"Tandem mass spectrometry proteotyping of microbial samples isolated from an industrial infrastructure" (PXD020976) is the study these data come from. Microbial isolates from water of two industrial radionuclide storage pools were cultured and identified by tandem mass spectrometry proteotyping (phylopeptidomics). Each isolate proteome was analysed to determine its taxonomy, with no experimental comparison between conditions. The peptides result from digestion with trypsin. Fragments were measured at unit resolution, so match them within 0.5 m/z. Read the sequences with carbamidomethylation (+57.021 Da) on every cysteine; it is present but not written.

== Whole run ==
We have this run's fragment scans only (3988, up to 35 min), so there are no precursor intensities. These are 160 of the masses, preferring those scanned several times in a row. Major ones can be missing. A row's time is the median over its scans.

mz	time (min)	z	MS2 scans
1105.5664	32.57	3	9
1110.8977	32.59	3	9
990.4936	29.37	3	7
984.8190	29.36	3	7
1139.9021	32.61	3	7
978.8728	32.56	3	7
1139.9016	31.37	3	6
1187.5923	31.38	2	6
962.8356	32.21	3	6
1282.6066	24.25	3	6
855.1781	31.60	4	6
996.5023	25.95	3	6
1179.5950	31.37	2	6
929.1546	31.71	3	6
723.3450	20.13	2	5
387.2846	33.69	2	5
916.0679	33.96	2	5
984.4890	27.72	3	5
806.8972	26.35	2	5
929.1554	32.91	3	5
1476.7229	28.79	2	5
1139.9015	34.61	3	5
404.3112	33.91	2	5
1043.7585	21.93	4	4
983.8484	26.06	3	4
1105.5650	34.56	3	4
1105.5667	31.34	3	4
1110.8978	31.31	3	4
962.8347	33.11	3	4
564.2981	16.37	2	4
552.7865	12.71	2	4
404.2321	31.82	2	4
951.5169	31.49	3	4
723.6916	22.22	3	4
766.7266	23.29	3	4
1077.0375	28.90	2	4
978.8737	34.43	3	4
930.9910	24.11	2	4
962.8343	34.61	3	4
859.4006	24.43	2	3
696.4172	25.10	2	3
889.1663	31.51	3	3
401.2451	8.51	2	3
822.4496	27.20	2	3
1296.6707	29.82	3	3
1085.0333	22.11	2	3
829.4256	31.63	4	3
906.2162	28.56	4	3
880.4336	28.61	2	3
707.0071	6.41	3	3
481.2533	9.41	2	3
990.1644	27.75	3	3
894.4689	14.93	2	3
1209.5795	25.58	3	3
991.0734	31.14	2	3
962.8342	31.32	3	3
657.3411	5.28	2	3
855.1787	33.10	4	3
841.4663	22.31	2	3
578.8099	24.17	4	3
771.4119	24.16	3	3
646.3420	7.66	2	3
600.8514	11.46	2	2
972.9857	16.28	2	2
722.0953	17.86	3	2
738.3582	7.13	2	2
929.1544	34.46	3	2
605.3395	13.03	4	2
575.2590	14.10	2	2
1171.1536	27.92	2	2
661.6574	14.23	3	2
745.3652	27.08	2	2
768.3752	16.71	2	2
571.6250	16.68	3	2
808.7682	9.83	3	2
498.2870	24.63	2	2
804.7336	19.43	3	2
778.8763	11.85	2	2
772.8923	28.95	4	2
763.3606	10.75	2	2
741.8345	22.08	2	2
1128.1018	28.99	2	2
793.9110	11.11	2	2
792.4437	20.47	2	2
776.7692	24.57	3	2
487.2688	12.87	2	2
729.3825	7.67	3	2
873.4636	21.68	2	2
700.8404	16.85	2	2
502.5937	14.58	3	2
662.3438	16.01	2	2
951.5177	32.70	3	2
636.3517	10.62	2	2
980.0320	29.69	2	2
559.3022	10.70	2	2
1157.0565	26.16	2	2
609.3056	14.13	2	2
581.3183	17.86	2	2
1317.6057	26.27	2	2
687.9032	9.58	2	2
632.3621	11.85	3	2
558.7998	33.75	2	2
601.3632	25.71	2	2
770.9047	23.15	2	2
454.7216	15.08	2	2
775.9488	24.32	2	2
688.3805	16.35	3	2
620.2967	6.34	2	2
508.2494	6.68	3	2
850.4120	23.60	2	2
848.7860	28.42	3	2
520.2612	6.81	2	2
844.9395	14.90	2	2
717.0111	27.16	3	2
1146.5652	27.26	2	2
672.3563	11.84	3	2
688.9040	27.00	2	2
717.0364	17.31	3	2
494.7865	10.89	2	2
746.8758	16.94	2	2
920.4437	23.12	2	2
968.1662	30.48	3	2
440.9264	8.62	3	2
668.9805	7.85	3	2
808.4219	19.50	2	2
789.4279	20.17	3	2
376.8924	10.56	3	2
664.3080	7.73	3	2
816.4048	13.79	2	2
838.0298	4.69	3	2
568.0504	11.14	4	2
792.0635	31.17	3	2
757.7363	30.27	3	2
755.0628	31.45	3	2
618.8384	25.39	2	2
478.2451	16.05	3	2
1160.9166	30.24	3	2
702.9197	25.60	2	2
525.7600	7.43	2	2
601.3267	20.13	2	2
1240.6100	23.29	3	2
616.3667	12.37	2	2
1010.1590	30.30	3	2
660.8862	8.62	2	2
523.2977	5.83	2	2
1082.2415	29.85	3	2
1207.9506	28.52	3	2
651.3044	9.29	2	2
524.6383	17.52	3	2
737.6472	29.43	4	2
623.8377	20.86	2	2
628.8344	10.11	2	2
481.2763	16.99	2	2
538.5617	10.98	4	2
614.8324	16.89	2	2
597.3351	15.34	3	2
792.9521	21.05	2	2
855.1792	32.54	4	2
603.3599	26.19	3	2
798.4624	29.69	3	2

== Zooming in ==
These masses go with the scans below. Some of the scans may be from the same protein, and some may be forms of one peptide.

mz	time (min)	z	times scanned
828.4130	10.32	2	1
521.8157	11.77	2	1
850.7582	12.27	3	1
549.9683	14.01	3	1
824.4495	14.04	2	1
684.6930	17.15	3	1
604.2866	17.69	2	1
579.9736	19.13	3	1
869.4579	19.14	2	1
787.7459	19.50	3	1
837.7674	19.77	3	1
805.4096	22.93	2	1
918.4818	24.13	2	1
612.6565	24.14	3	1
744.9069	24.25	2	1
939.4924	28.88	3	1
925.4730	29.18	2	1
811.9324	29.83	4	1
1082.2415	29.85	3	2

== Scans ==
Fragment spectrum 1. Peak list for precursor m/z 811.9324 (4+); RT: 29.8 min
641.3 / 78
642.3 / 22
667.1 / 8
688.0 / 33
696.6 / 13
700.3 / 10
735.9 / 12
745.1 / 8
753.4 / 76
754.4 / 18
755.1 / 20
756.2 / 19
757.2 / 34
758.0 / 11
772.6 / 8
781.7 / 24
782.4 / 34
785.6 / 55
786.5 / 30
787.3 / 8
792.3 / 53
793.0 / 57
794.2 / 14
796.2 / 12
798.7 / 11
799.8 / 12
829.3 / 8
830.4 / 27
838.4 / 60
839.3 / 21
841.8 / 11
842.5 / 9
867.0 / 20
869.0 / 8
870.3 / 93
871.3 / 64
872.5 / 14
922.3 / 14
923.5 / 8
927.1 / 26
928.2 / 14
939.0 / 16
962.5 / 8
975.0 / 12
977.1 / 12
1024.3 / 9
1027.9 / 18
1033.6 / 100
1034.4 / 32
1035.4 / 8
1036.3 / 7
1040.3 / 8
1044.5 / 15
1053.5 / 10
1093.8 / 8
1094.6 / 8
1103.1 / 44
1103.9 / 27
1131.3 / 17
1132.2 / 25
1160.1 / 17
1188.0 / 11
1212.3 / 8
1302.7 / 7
Peak assignments:
641.3 y6
870.3 y9 +GGD
1040.3 y11 +GI
785.6 y17++
841.8 y18++ +L
927.1 y20++ +LG
962.5 y21++ +A
922.3 b9
838.4 b17++
867.0 b18++ +G
1053.5 b22++
1103.1 b23++ +V
1188.0 b25++ +GI
796.2 y8-NH3
829.3 b17-H2O++
642.3 y6 13C
871.3 y9 13C
923.5 b9 13C
Proposed sequence: SGTLTYEAVGQLTALGLGQSSAVGIGGDPINGLK
Estimated confidence: 90%
Could also be: n/a

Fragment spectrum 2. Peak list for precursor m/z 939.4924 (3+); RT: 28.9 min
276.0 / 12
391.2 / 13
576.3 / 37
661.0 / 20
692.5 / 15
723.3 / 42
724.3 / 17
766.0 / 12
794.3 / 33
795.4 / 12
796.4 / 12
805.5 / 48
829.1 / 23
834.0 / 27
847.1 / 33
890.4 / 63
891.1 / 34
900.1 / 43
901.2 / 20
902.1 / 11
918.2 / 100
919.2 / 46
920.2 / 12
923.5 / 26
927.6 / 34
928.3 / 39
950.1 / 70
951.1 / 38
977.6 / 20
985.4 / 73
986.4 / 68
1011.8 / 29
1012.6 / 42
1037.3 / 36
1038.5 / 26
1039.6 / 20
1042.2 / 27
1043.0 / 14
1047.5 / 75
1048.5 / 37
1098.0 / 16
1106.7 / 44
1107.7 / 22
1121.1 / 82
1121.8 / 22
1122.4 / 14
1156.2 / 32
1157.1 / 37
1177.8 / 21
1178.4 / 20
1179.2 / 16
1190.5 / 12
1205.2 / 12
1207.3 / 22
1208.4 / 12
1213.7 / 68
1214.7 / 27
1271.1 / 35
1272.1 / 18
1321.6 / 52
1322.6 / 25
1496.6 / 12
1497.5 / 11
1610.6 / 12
Peak assignments:
276.0 y2 +TR
391.2 y3 +D
576.3 y5 +NA
723.3 y6 +F
794.3 y7 +A
923.5 y8 +E
1037.3 y9 +N
1207.3 y11 +GL
661.0 y12++ +L
766.0 y14++ +PI
950.1 y17++ +PRD
985.4 y18++ +A
1042.2 y19++ +L
1106.7 y20++ +E
1156.2 y21++ +V
847.1 b8
918.2 b9 +A
692.5 b13++
1496.6 b14 +I
805.5 b15++ +L
834.0 b16++ +G
890.4 b17++ +L
1011.8 b19++ +NE
1047.5 b20++ +A
1121.1 b21++ +F
1178.4 b22++ +N
1213.7 b23++ +A
1271.1 b24++ +D
1321.6 b25++ +T
1190.5 y11-NH3
724.3 y6 13C
795.4 y7 13C
919.2 b9 13C
1038.5 y9 13C
1208.4 y11 13C
1497.5 b14 13C
Proposed sequence: SLFSAVELAPRDPILGLNEAFNADTR
Estimated confidence: 99%
Could also be: n/a

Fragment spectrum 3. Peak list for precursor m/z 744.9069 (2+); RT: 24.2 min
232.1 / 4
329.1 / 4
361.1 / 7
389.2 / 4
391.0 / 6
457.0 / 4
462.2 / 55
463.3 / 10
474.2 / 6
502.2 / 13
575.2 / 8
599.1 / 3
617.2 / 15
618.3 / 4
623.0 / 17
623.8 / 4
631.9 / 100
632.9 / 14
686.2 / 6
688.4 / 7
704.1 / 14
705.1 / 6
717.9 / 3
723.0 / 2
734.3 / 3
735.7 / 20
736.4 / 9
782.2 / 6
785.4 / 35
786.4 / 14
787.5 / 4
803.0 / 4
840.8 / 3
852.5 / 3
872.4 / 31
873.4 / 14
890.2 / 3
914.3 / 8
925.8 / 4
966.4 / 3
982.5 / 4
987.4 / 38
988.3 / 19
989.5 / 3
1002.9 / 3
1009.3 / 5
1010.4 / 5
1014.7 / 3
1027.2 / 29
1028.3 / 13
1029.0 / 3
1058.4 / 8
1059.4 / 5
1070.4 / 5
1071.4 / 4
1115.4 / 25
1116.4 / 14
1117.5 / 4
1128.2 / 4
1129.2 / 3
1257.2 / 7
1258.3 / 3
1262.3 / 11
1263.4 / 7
Peak assignments:
232.1 y2 +GR
361.1 y3 +E
462.2 y4 +T
575.2 y5 +I
785.4 y7 +PL
872.4 y8 +S
987.4 y9 +D
1058.4 y10 +A
1115.4 y11 +G
1262.3 y12 +F
631.9 y12++
502.2 b5
617.2 b6 +D
704.1 b7 +S
914.3 b9 +PL
1027.2 b10 +I
623.0 y12-H2O++
599.1 b6-H2O
686.2 b7-H2O
1009.3 b10-H2O
474.2 a5
735.7 p-H2O++
463.3 y4 13C
618.3 b6 13C
705.1 b7 13C
786.4 y7 13C
873.4 y8 13C
988.3 y9 13C
1028.3 b10 13C
1059.4 y10 13C
1116.4 y11 13C
1263.4 y12 13C
Proposed sequence: LLFGADSPLITEGR
Estimated confidence: 99%
Could also be: n/a

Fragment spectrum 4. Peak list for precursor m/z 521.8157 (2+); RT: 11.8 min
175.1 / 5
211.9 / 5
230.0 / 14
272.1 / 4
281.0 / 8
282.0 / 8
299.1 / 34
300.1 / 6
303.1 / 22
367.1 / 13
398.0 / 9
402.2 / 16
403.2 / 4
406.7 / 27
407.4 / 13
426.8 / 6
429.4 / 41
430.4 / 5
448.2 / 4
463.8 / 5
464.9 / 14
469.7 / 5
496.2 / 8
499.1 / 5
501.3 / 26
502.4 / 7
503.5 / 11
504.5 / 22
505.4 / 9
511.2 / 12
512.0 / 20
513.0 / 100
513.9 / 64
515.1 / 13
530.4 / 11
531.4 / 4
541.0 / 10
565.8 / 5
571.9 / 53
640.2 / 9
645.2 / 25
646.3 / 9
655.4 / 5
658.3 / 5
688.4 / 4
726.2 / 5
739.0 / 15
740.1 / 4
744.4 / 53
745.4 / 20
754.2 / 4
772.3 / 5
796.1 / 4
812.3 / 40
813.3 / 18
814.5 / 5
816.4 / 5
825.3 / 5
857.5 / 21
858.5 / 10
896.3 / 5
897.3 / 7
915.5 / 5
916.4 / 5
Peak assignments:
402.2 y4
530.4 y5 +K
645.2 y6 +D
744.4 y7 +V
857.5 y8 +L
429.4 y8++
464.9 y9++ +A
299.1 b3 +NAL
825.3 b8
272.1 y3-NH3
281.0 b3-H2O
282.0 b3-NH3
496.2 b5-NH3
513.0 p-H2O++
403.2 y4 13C
531.4 y5 13C
646.3 y6 13C
745.4 y7 13C
858.5 y8 13C
Proposed sequence: NALVDKLAAK
Estimated confidence: 99%
Could also be: n/a

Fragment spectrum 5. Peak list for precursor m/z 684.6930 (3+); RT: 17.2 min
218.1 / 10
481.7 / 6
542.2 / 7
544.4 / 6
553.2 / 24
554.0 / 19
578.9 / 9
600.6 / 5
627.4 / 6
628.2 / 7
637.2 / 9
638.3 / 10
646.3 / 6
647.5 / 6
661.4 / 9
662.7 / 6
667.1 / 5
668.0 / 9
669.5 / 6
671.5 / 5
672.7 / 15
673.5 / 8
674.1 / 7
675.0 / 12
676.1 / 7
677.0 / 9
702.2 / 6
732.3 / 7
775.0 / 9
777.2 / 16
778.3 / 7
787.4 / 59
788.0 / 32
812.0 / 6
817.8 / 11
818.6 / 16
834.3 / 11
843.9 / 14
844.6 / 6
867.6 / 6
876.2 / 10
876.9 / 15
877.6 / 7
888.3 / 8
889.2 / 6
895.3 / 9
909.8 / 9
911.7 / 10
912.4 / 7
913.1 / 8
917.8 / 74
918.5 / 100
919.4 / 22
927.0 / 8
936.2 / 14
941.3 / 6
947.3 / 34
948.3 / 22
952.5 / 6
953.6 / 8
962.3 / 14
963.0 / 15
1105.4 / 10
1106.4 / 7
Peak assignments:
218.1 y2 +AK
661.4 y6
732.3 y7 +A
895.3 y8 +Y
1105.4 y10 +PI
553.2 y10++
638.3 y12++ +GI
927.0 y17++
962.3 y18++ +A
777.2 b7
834.3 b8 +G
947.3 b9 +I
917.8 b17++
542.2 y5-H2O
787.4 b15-H2O++
778.3 b7 13C
948.3 b9 13C
1106.4 y10 13C
Proposed sequence: KAGEDFEGIPIYATVKDAK
Estimated confidence: 99%
Could also be: n/a

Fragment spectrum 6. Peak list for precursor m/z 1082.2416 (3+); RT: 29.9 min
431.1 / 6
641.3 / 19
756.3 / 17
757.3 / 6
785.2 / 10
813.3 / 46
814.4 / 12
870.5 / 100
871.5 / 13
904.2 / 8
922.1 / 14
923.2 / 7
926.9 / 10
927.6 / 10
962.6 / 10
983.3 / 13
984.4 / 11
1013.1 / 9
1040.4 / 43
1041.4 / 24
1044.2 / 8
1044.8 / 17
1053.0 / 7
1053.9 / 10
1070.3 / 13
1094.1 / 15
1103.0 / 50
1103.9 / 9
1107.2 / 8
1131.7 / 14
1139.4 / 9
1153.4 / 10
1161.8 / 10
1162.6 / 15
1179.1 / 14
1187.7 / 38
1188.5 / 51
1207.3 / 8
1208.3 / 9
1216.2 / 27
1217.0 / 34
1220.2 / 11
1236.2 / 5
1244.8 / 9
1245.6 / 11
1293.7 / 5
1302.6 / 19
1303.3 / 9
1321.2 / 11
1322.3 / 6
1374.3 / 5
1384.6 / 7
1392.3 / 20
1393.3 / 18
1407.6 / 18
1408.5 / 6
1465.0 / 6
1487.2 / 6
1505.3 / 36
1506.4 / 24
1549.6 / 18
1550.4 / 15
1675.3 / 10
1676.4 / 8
Same neutral mass as scan 1, at another charge and at about the same time. Recurring here: scan 1's b22++, b23++, b25++, y6, y11, y17++, y20++ and y21++.
Peak assignments:
431.1 y4
641.3 y6 +PI
756.3 y7 +D
813.3 y8 +G
983.3 y10 +IG
1040.4 y11 +G
1139.4 y12 +V
1384.6 y15 +SSA
785.2 y17++ +GQ
926.9 y20++ +LGL
962.6 y21++ +A
1013.1 y22++ +T
1162.6 y25++ +GQL
1107.2 b11
1053.9 b22++
1103.0 b23++ +V
1131.7 b24++ +G
1188.5 b25++ +I
1217.0 b26++ +G
1245.6 b27++ +G
1407.6 b30++ +DPI
1465.0 b31++ +N
1549.6 b33++ +GL
904.2 b9-H2O
1094.1 b23-H2O++
1179.1 b25-H2O++
1236.2 b27-H2O++
870.5 y19++ or y9
922.1 b19-H2O++ or b9
1302.6 b28++ or y28-H2O++
757.3 y7 13C
814.4 y8 13C
1041.4 y11 13C
Proposed sequence: SGTLTYEAVGQLTALGLGQSSAVGIGGDPINGLK
Estimated confidence: 99%
Could also be: n/a

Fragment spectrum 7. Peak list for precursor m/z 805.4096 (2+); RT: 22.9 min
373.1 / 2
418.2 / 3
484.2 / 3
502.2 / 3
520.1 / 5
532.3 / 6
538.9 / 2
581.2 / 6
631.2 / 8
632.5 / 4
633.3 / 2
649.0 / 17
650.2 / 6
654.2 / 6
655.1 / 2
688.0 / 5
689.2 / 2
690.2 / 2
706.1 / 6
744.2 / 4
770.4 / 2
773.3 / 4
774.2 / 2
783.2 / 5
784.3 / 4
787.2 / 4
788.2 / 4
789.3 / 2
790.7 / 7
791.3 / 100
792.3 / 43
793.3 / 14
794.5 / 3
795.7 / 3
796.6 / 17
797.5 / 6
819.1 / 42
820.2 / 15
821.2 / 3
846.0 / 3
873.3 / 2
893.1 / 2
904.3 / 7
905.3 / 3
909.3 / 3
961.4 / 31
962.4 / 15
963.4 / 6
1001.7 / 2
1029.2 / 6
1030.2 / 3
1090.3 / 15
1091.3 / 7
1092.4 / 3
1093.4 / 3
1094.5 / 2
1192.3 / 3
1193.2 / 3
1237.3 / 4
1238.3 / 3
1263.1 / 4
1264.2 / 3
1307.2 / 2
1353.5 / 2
Peak assignments:
581.2 y5
791.3 y7 +PI
904.3 y8 +I
961.4 y9 +G
1090.3 y10 +E
373.1 b4
520.1 b5 +F
649.0 b6 +E
706.1 b7 +G
819.1 b8 +I
1029.2 b10 +PI
773.3 y7-H2O
631.2 b6-H2O
688.0 b7-H2O
650.2 b6 13C
792.3 y7 13C
820.2 b8 13C
905.3 y8 13C
962.4 y9 13C
1030.2 b10 13C
1091.3 y10 13C
Proposed sequence: AGEDFEGIPIYATVK
Estimated confidence: 99%
Could also be: n/a

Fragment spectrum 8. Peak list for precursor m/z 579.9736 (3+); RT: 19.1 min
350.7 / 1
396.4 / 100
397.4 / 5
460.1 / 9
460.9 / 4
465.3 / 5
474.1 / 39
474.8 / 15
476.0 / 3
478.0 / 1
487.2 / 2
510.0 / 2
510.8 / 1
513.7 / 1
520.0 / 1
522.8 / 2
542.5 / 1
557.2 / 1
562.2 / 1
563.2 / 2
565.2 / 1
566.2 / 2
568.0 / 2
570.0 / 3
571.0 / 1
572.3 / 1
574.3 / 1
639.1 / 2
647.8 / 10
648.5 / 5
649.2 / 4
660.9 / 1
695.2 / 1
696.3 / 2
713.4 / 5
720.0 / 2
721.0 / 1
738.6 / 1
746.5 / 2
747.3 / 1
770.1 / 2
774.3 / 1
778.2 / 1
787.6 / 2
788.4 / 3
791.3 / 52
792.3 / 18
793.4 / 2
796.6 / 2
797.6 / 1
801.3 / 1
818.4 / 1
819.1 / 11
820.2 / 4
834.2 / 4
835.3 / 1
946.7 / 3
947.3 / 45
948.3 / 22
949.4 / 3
Against scan 7, this peptide measures about 128.09 Da heavier. Shared peaks include that scan's y7. Shifted by that mass: that scan's b7 to 834.2 (b8 here), b8 to 947.3 (b9 here).
Peak assignments:
791.3 y7
396.4 y7++
834.2 b8
947.3 b9 +I
474.1 b9++
522.8 b10++ +P
792.3 y7 13C
835.3 b8 13C
948.3 b9 13C
Proposed sequence: KAGEDFEGIPIYATVK
Estimated confidence: 99%
Could also be: n/a

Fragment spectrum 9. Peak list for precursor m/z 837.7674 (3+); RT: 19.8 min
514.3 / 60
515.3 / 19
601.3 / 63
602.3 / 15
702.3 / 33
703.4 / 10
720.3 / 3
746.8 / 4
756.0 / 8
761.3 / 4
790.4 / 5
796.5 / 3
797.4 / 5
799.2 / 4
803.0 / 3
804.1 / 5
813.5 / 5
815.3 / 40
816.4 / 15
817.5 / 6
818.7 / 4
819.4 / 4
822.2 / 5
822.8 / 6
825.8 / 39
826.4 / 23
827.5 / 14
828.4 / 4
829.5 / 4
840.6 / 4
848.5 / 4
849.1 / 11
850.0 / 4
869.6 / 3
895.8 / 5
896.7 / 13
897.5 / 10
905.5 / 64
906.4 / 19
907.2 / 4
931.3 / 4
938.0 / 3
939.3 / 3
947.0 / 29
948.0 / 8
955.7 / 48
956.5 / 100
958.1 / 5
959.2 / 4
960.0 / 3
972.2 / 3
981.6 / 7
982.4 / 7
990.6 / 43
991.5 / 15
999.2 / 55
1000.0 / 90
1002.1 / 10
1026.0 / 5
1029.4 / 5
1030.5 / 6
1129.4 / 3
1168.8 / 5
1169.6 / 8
Peak assignments:
514.3 y4
601.3 y5 +S
702.3 y6 +T
815.3 y7 +L
869.6 y17++
720.3 b14++
756.0 b15++ +A
849.1 b17++ +SV
905.5 b18++ +L
955.7 b19++ +T
999.2 b20++ +S
797.4 y7-H2O
947.0 b19-H2O++
990.6 b20-H2O++
896.7 b18-H2O++ or y8-H2O
515.3 y4 13C
602.3 y5 13C
703.4 y6 13C
816.4 y7 13C
Proposed sequence: TNYSNPPTHGGTIVASVLTSPELR
Estimated confidence: 90%
Could also be: n/a

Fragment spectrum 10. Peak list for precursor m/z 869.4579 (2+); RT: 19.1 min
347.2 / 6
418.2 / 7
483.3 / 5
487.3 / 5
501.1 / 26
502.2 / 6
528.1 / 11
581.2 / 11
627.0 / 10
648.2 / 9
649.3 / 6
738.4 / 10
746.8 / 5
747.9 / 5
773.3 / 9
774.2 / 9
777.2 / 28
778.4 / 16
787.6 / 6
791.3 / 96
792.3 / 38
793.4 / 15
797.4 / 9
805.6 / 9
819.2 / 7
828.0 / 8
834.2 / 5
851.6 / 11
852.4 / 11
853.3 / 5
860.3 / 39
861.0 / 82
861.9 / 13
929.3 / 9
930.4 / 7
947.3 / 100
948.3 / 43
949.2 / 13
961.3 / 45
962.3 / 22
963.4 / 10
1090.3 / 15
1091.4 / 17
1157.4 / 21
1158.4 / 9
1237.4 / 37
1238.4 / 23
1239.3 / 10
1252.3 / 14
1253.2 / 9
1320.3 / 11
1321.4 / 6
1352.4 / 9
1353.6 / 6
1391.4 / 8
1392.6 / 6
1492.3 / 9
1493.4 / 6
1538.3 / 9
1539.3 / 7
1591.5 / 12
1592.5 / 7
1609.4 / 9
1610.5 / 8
Same neutral mass as scan 8, in a different charge state and at about the same time. Shared peaks include scan 8's b8, b9 and y7.
Peak assignments:
347.2 y3 +TVK
418.2 y4 +A
581.2 y5 +Y
791.3 y7 +PI
961.3 y9 +GI
1237.4 y11 +FE
501.1 b5
648.2 b6 +F
777.2 b7 +E
834.2 b8 +G
947.3 b9 +I
1157.4 b11 +PI
1391.4 b13 +YA
746.8 b14++ +T
773.3 y7-H2O
483.3 b5-H2O
929.3 b9-H2O
860.3 p-H2O++
502.2 b5 13C
778.4 b7 13C
792.3 y7 13C
948.3 b9 13C
962.3 y9 13C
1158.4 b11 13C
1238.4 y11 13C
1392.6 b13 13C
Proposed sequence: KAGEDFEGIPIYATVK
Estimated confidence: 99%
Could also be: n/a

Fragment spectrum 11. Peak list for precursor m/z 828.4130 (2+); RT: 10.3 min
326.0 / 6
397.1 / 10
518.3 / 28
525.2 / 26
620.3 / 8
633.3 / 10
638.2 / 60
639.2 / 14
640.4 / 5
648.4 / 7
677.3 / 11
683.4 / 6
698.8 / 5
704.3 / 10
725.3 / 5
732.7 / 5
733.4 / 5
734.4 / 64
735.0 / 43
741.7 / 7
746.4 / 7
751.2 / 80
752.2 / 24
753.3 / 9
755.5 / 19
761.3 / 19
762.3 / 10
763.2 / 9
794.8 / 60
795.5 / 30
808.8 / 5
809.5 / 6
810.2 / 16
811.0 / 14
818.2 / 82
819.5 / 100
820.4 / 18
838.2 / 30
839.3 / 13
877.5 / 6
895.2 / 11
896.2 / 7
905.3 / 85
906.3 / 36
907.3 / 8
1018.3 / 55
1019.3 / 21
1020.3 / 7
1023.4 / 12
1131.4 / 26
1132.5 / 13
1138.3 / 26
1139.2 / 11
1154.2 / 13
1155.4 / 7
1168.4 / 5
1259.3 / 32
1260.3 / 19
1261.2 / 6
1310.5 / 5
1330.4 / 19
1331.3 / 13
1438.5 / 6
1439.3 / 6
Peak assignments:
518.3 y5
633.3 y6 +D
704.3 y7 +A
761.3 y8 +G
818.2 y9 +G
905.3 y10 +S
1018.3 y11 +I
1131.4 y12 +L
1259.3 y14 +GA
1330.4 y15 +A
734.4 y16++ +H
326.0 b3 +MGH
397.1 b4 +A
525.2 b6 +GA
638.2 b7 +L
751.2 b8 +I
838.2 b9 +S
895.2 b10 +G
1023.4 b12 +GA
1138.3 b13 +D
1310.5 b15 +TA
1438.5 b16 +Q
755.5 b17++ +A
725.3 y16-H2O++
733.4 b8-H2O
877.5 b10-H2O
810.2 a9
819.5 p-H2O++
639.2 b7 13C
752.2 b8 13C
762.3 y8 13C
839.3 b9 13C
896.2 b10 13C
906.3 y10 13C
1019.3 y11 13C
1132.5 y12 13C
1139.2 b13 13C
1260.3 y14 13C
1331.3 y15 13C
1439.3 b16 13C
Proposed sequence: MGHAGALISGGADTAQAK
Estimated confidence: 99%
Could also be: n/a

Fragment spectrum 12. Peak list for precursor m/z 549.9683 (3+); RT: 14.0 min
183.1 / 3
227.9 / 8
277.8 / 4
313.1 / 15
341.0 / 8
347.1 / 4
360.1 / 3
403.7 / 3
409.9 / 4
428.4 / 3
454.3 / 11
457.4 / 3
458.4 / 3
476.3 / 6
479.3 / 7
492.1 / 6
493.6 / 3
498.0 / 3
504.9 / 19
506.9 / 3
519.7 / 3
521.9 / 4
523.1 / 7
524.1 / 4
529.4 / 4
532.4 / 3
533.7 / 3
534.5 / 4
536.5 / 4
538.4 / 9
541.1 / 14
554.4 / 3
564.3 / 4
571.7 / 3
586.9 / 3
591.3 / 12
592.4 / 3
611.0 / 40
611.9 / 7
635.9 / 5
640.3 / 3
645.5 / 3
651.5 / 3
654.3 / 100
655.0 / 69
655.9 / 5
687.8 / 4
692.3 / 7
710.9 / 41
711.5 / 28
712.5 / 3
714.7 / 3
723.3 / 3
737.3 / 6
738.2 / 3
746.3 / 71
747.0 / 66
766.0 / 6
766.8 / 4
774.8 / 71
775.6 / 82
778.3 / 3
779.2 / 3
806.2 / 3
Peak assignments:
347.1 y3 +ATR
591.3 y5 +DE
806.2 y7 +SK
454.3 y8++ +T
504.9 y9++ +T
611.0 y11++ +IV
654.3 y12++ +S
710.9 y13++ +L
746.3 y14++ +A
774.8 y15++ +G
227.9 b3 +VGA
341.0 b4 +L
541.1 b6 +SI
640.3 b7 +V
723.3 b8-H2O
313.1 a4
592.4 y5 13C
Proposed sequence: VGALSIVTTSKDEATR
Estimated confidence: 99%
Could also be: n/a

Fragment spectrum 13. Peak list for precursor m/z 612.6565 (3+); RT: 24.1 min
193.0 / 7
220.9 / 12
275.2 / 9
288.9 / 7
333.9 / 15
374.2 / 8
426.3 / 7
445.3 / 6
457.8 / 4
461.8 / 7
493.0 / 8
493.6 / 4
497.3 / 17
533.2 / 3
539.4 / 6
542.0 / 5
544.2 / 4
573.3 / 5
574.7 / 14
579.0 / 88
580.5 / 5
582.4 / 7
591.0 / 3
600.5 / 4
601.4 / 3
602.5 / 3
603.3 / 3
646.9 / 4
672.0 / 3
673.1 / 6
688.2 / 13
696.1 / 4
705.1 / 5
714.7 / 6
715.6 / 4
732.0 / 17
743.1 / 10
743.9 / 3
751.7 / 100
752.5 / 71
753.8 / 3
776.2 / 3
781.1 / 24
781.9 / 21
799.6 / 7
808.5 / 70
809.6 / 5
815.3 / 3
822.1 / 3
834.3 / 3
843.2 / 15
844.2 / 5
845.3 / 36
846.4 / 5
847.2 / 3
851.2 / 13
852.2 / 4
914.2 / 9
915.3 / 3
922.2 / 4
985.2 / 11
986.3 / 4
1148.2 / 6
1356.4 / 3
Peak assignments:
275.2 y2 +QK
374.2 y3 +V
688.2 y6 +DQA
851.2 y7 +Y
922.2 y8 +A
461.8 y8++
497.3 y9++ +A
582.4 y11++ +GI
646.9 y12++ +E
751.7 y14++ +PI
808.5 y15++ +L
220.9 b2 +GY
333.9 b3 +L
544.2 b5 +PI
673.1 b6 +E
843.2 b8 +GI
914.2 b9 +A
457.8 b9++
985.2 b10 +A
574.7 b11++ +Y
732.0 b14++ +DQA
781.1 b15++ +V
845.3 b16++ +Q
193.0 a2
743.1 y14-H2O++ or y14-NH3++
844.2 b8 13C
852.2 y7 13C
915.3 b9 13C
986.3 b10 13C
Proposed sequence: GYLPIEGIAAYDQAVQK
Estimated confidence: 99%
Could also be: n/a

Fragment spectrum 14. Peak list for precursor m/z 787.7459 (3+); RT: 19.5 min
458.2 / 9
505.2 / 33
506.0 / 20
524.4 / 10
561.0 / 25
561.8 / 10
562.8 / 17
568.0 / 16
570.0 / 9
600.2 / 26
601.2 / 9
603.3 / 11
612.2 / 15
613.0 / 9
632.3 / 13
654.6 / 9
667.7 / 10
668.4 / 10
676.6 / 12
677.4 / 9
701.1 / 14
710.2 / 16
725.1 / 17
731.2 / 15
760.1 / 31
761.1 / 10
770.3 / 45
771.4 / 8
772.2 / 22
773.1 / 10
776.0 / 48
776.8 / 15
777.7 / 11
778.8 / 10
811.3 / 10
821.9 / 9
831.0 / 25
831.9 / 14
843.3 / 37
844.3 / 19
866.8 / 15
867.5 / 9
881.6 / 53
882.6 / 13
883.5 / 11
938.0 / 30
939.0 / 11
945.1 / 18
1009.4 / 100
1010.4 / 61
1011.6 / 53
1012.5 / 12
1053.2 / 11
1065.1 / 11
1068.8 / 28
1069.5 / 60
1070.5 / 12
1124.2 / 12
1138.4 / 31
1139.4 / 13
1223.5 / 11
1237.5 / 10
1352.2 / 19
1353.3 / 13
Peak assignments:
710.2 y6
811.3 y7 +T
1009.4 y9 +PT
505.2 y9++
1138.4 y10 +E
1237.5 y11 +V
760.1 y14++ +PIA
831.0 y16++ +AA
881.6 y17++ +T
938.0 y18++ +L
1069.5 y20++ +DF
600.2 b5
772.2 b7 +TA
843.3 b8 +A
562.8 b11++ +PIA
1223.5 b12 +V
612.2 b12++
725.1 b14++ +EP
776.0 b15++ +T
603.3 b12-H2O++
667.7 b13-H2O++
601.2 b5 13C
773.1 b7 13C
844.3 b8 13C
1010.4 y9 13C
1139.4 y10 13C
Proposed sequence: SHDFLTAAPIAVEPTTGEVHLR
Estimated confidence: 99%
Could also be: n/a

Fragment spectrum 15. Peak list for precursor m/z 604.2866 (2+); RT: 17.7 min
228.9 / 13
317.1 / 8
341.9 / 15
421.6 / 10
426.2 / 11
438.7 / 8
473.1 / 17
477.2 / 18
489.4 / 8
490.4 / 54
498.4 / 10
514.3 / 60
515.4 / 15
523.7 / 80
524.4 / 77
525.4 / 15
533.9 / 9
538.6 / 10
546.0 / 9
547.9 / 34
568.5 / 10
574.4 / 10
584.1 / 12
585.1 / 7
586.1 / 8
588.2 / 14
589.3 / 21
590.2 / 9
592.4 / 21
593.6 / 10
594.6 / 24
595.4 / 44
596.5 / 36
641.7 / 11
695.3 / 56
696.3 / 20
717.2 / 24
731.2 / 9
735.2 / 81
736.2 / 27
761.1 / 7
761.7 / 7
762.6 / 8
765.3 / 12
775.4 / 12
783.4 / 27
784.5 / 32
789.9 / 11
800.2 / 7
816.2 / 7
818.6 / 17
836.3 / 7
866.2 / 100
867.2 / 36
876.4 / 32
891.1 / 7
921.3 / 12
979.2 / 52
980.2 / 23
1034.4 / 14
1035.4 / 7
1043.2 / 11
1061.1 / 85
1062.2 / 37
Peak assignments:
317.1 y3 +GIK
477.2 y4 +C
735.2 y6 +EE
866.2 y7 +M
979.2 y8 +I
490.4 y8++
547.9 y9++ +D
228.9 b2 +LD
341.9 b3 +I
473.1 b4 +M
731.2 b6 +EE
891.1 b7 +C
588.2 y5-H2O
717.2 y6-H2O
584.1 b5-H2O
595.4 p-H2O++
736.2 y6 13C
867.2 y7 13C
980.2 y8 13C
Proposed sequence: LDIMEECGIK
Estimated confidence: 99%
Could also be: n/a

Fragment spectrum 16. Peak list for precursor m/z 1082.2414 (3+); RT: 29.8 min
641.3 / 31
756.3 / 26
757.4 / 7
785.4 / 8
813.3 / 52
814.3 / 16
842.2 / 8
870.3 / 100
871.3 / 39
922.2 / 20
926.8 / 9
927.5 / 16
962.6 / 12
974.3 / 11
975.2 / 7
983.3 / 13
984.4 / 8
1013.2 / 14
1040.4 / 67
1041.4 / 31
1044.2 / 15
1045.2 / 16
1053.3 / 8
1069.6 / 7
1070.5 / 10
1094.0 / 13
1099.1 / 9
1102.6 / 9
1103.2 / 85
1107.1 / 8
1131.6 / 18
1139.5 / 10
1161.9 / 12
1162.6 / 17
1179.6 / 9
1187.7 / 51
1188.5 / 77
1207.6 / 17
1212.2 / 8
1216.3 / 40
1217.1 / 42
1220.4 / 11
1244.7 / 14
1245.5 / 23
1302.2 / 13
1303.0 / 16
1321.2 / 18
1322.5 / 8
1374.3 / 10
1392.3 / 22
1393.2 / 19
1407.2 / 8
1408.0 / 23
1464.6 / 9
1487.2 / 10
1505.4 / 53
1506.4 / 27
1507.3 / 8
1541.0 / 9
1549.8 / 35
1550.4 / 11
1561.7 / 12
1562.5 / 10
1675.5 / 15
The same precursor as scan 6 and at about the same time. Recurring here: that scan's y8, y10, y11, y12, y17++, y21++, y22++ and y25++.
Peak assignments:
641.3 y6
756.3 y7 +D
813.3 y8 +G
870.3 y9 +G
983.3 y10 +I
1040.4 y11 +G
1139.5 y12 +V
785.4 y17++
842.2 y18++ +L
927.5 y20++ +LG
962.6 y21++ +A
1013.2 y22++ +T
1069.6 y23++ +L
1162.6 y25++ +GQ
922.2 b9
1107.1 b11 +GQ
1220.4 b12 +L
974.3 b20++
1053.3 b22++ +SA
1103.2 b23++ +V
1131.6 b24++ +G
1188.5 b25++ +I
1217.1 b26++ +G
1245.5 b27++ +G
1408.0 b30++ +DPI
1464.6 b31++ +N
1549.8 b33++ +GL
1094.0 b23-H2O++
1207.6 b26-H2O++
757.4 y7 13C
814.3 y8 13C
871.3 y9 13C
984.4 y10 13C
1041.4 y11 13C
Proposed sequence: SGTLTYEAVGQLTALGLGQSSAVGIGGDPINGLK
Estimated confidence: 99%
Could also be: n/a

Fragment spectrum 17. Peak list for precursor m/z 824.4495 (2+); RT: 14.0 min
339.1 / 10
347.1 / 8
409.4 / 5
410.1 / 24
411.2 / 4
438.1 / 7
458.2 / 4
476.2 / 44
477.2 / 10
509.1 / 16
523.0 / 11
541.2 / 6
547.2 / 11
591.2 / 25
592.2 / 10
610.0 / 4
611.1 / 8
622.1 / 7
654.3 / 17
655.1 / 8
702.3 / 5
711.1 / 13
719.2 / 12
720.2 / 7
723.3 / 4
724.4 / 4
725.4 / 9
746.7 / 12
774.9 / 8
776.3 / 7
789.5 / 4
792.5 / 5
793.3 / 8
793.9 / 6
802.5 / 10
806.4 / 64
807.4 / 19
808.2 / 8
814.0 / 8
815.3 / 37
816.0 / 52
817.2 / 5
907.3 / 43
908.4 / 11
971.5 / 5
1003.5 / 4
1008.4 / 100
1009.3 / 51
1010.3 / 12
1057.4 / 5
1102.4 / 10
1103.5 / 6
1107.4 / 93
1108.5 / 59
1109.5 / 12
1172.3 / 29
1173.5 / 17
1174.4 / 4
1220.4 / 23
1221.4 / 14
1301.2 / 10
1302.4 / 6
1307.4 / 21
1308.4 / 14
Same neutral mass as scan 12, at another charge and at about the same time. Shared peaks include that scan's b6, y3, y5, y7, y12++, y13++, y14++ and y15++.
Peak assignments:
347.1 y3 +ATR
476.2 y4 +E
591.2 y5 +D
719.2 y6 +K
806.4 y7 +S
907.3 y8 +T
1008.4 y9 +T
1107.4 y10 +V
1220.4 y11 +I
1307.4 y12 +S
654.3 y12++
711.1 y13++ +L
746.7 y14++ +A
774.9 y15++ +G
541.2 b6
1057.4 b11
1172.3 b12 +D
458.2 y4-H2O
410.1 b5-H2O
523.0 b6-H2O
622.1 b7-H2O
723.3 b8-H2O
815.3 p-H2O++
411.2 b5-H2O 13C
477.2 y4 13C
592.2 y5 13C
720.2 y6 13C
807.4 y7 13C
908.4 y8 13C
1009.3 y9 13C
1108.5 y10 13C
1173.5 b12 13C
1221.4 y11 13C
1308.4 y12 13C
Proposed sequence: VGALSIVTTSKDEATR
Estimated confidence: 99%
Could also be: n/a

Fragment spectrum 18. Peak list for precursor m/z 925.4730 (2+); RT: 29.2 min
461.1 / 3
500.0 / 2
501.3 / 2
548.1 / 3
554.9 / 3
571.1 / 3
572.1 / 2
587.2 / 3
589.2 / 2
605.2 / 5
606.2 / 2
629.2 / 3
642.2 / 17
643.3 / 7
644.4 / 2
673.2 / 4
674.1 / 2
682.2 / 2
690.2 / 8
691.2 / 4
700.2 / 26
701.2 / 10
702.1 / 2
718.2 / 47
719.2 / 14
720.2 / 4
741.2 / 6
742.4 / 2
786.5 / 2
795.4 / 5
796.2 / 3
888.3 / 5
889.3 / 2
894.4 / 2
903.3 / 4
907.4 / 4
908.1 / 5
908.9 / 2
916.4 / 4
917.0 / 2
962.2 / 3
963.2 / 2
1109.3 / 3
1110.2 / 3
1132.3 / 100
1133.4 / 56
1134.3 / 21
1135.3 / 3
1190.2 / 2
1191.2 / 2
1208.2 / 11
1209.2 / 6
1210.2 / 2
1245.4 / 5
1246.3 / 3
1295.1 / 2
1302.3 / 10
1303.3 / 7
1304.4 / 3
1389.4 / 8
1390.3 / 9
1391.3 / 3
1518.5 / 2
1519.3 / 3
Peak assignments:
554.9 y5
642.2 y6 +S
741.2 y7 +V
888.3 y8 +F
1132.3 y10 +PF
1245.4 y11 +L
1302.3 y12 +G
1389.4 y13 +S
795.4 y15++ +AE
461.1 b4
548.1 b5 +S
605.2 b6 +G
718.2 b7 +L
962.2 b9 +PF
1109.3 b10 +F
1208.2 b11 +V
587.2 b6-H2O
700.2 b7-H2O
690.2 a7
916.4 p-H2O++
606.2 b6 13C
643.3 y6 13C
701.2 b7-H2O 13C
719.2 b7 13C
742.4 y7 13C
889.3 y8 13C
963.2 b9 13C
1110.2 b10 13C
1133.4 y10 13C
1209.2 b11 13C
1246.3 y11 13C
1303.3 y12 13C
Proposed sequence: LFAESGLPFFVSSSFSK
Estimated confidence: 99%
Could also be: n/a

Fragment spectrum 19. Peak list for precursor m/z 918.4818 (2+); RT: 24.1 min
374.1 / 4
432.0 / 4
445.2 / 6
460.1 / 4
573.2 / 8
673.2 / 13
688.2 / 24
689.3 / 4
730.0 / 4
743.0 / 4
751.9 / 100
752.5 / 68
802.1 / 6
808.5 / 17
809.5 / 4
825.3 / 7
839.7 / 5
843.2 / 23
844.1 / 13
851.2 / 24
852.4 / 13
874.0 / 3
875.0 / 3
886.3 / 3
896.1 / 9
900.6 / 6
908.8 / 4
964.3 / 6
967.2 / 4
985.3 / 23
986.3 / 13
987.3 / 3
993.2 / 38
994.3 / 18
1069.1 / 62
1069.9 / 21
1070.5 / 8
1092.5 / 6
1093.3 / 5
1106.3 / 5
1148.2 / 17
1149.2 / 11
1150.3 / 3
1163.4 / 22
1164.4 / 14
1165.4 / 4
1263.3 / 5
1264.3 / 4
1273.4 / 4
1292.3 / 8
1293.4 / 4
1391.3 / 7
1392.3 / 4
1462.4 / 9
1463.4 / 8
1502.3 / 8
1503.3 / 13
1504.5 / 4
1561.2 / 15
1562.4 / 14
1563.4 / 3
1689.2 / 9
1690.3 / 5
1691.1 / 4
The same neutral mass as scan 13, in a different charge state and at about the same time. Shared peaks include scan 13's b6, b8, b10, y3, y6, y7, y14++ and y15++.
Peak assignments:
374.1 y3 +VQK
445.2 y4 +A
573.2 y5 +Q
688.2 y6 +D
851.2 y7 +Y
993.2 y9 +AA
1106.3 y10 +I
1163.4 y11 +G
751.9 y14++ +PIE
808.5 y15++ +L
673.2 b6
730.0 b7 +G
843.2 b8 +I
985.3 b10 +AA
1263.3 b12 +YD
1462.4 b14 +QA
825.3 b8-H2O
886.3 a9
689.3 y6 13C
844.1 b8 13C
852.4 y7 13C
986.3 b10 13C
994.3 y9 13C
1164.4 y11 13C
1264.3 b12 13C
1463.4 b14 13C
Proposed sequence: GYLPIEGIAAYDQAVQK
Estimated confidence: 99%
Could also be: n/a

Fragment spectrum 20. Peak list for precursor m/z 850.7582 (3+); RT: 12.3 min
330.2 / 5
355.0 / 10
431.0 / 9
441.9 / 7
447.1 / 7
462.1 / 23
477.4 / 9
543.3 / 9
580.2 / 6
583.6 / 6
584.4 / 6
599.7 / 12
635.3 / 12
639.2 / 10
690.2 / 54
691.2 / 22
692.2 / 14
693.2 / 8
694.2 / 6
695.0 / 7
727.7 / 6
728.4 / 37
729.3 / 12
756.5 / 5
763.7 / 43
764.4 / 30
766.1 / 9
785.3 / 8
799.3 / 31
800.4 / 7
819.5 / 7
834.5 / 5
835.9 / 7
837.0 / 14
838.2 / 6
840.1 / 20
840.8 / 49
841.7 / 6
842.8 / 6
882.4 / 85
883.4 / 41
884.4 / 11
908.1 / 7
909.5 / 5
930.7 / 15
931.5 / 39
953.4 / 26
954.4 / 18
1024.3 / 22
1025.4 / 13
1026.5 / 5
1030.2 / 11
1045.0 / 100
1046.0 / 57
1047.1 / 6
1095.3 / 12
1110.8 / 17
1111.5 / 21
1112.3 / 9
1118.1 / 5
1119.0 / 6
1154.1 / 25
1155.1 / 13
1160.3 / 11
Peak assignments:
882.4 y7
441.9 y7++
953.4 y8 +A
477.4 y8++
1024.3 y9 +A
1154.1 y22++
763.7 b15++
799.3 b16++ +A
883.4 y7 13C
954.4 y8 13C
1025.4 y9 13C
Proposed sequence: NEGTIPSSIILSAQDAAELQYDSK
Estimated confidence: 55%
Could also be: n/a

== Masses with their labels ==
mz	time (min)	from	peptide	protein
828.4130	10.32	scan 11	MGHAGALISGGADTAQAK	sucD
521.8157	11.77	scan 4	NALVDKLAAK	Aminotransferase (A0A7X2HNF8)
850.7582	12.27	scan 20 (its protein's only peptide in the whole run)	NEGTIPSSIILSAQDAAELQYDSK (uncertain)	DGQHR domain-containing protein (A0AA86JHV1), if the peptide is right (rests on one peptide)
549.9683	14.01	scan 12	VGALSIVTTSKDEATR	Aminotransferase (A0A7X2HNF8)
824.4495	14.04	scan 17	VGALSIVTTSKDEATR	Aminotransferase (A0A7X2HNF8)
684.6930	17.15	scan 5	KAGEDFEGIPIYATVKDAK	sucD
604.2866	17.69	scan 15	LDIMEECGIK	sucD
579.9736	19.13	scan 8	KAGEDFEGIPIYATVK	sucD
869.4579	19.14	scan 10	KAGEDFEGIPIYATVK	sucD
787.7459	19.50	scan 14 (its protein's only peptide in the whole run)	SHDFLTAAPIAVEPTTGEVHLR	rpmF (rests on one peptide)
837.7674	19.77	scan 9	TNYSNPPTHGGTIVASVLTSPELR	Aminotransferase (A0A7X2HNF8)
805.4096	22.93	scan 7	AGEDFEGIPIYATVK	sucD
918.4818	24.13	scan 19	GYLPIEGIAAYDQAVQK	Aminotransferase (A0A7X2HNF8)
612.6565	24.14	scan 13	GYLPIEGIAAYDQAVQK	Aminotransferase (A0A7X2HNF8)
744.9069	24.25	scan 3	LLFGADSPLITEGR	Aminotransferase (A0A7X2HNF8)
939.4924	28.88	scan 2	SLFSAVELAPRDPILGLNEAFNADTR	Aminotransferase (A0A7X2HNF8)
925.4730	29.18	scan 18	LFAESGLPFFVSSSFSK	Aminotransferase (A0A7X2HNF8)
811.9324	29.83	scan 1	SGTLTYEAVGQLTALGLGQSSAVGIGGDPINGLK	sucD
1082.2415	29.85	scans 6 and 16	SGTLTYEAVGQLTALGLGQSSAVGIGGDPINGLK	sucD

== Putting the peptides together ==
- Scans 1, 5, 6, 7, 8, 10, 11, 15 and 16: 6 peptides of Succinate--CoA ligase [ADP-forming] subunit alpha (sucD, A0A2N4TWI4, Ralstonia pickettii). These scans cover residues 46-64, 159-192 and 250-277 of its 293 residues.
- Scans 2, 3, 4, 9, 12, 13, 17, 18 and 19: 7 peptides of Aminotransferase (GJQ57_14000, A0A7X2HNF8, Ralstonia pickettii). These scans cover residues 2-27, 66-96, 232-248, 257-272, 283-306 and 325-334 of its 398 residues.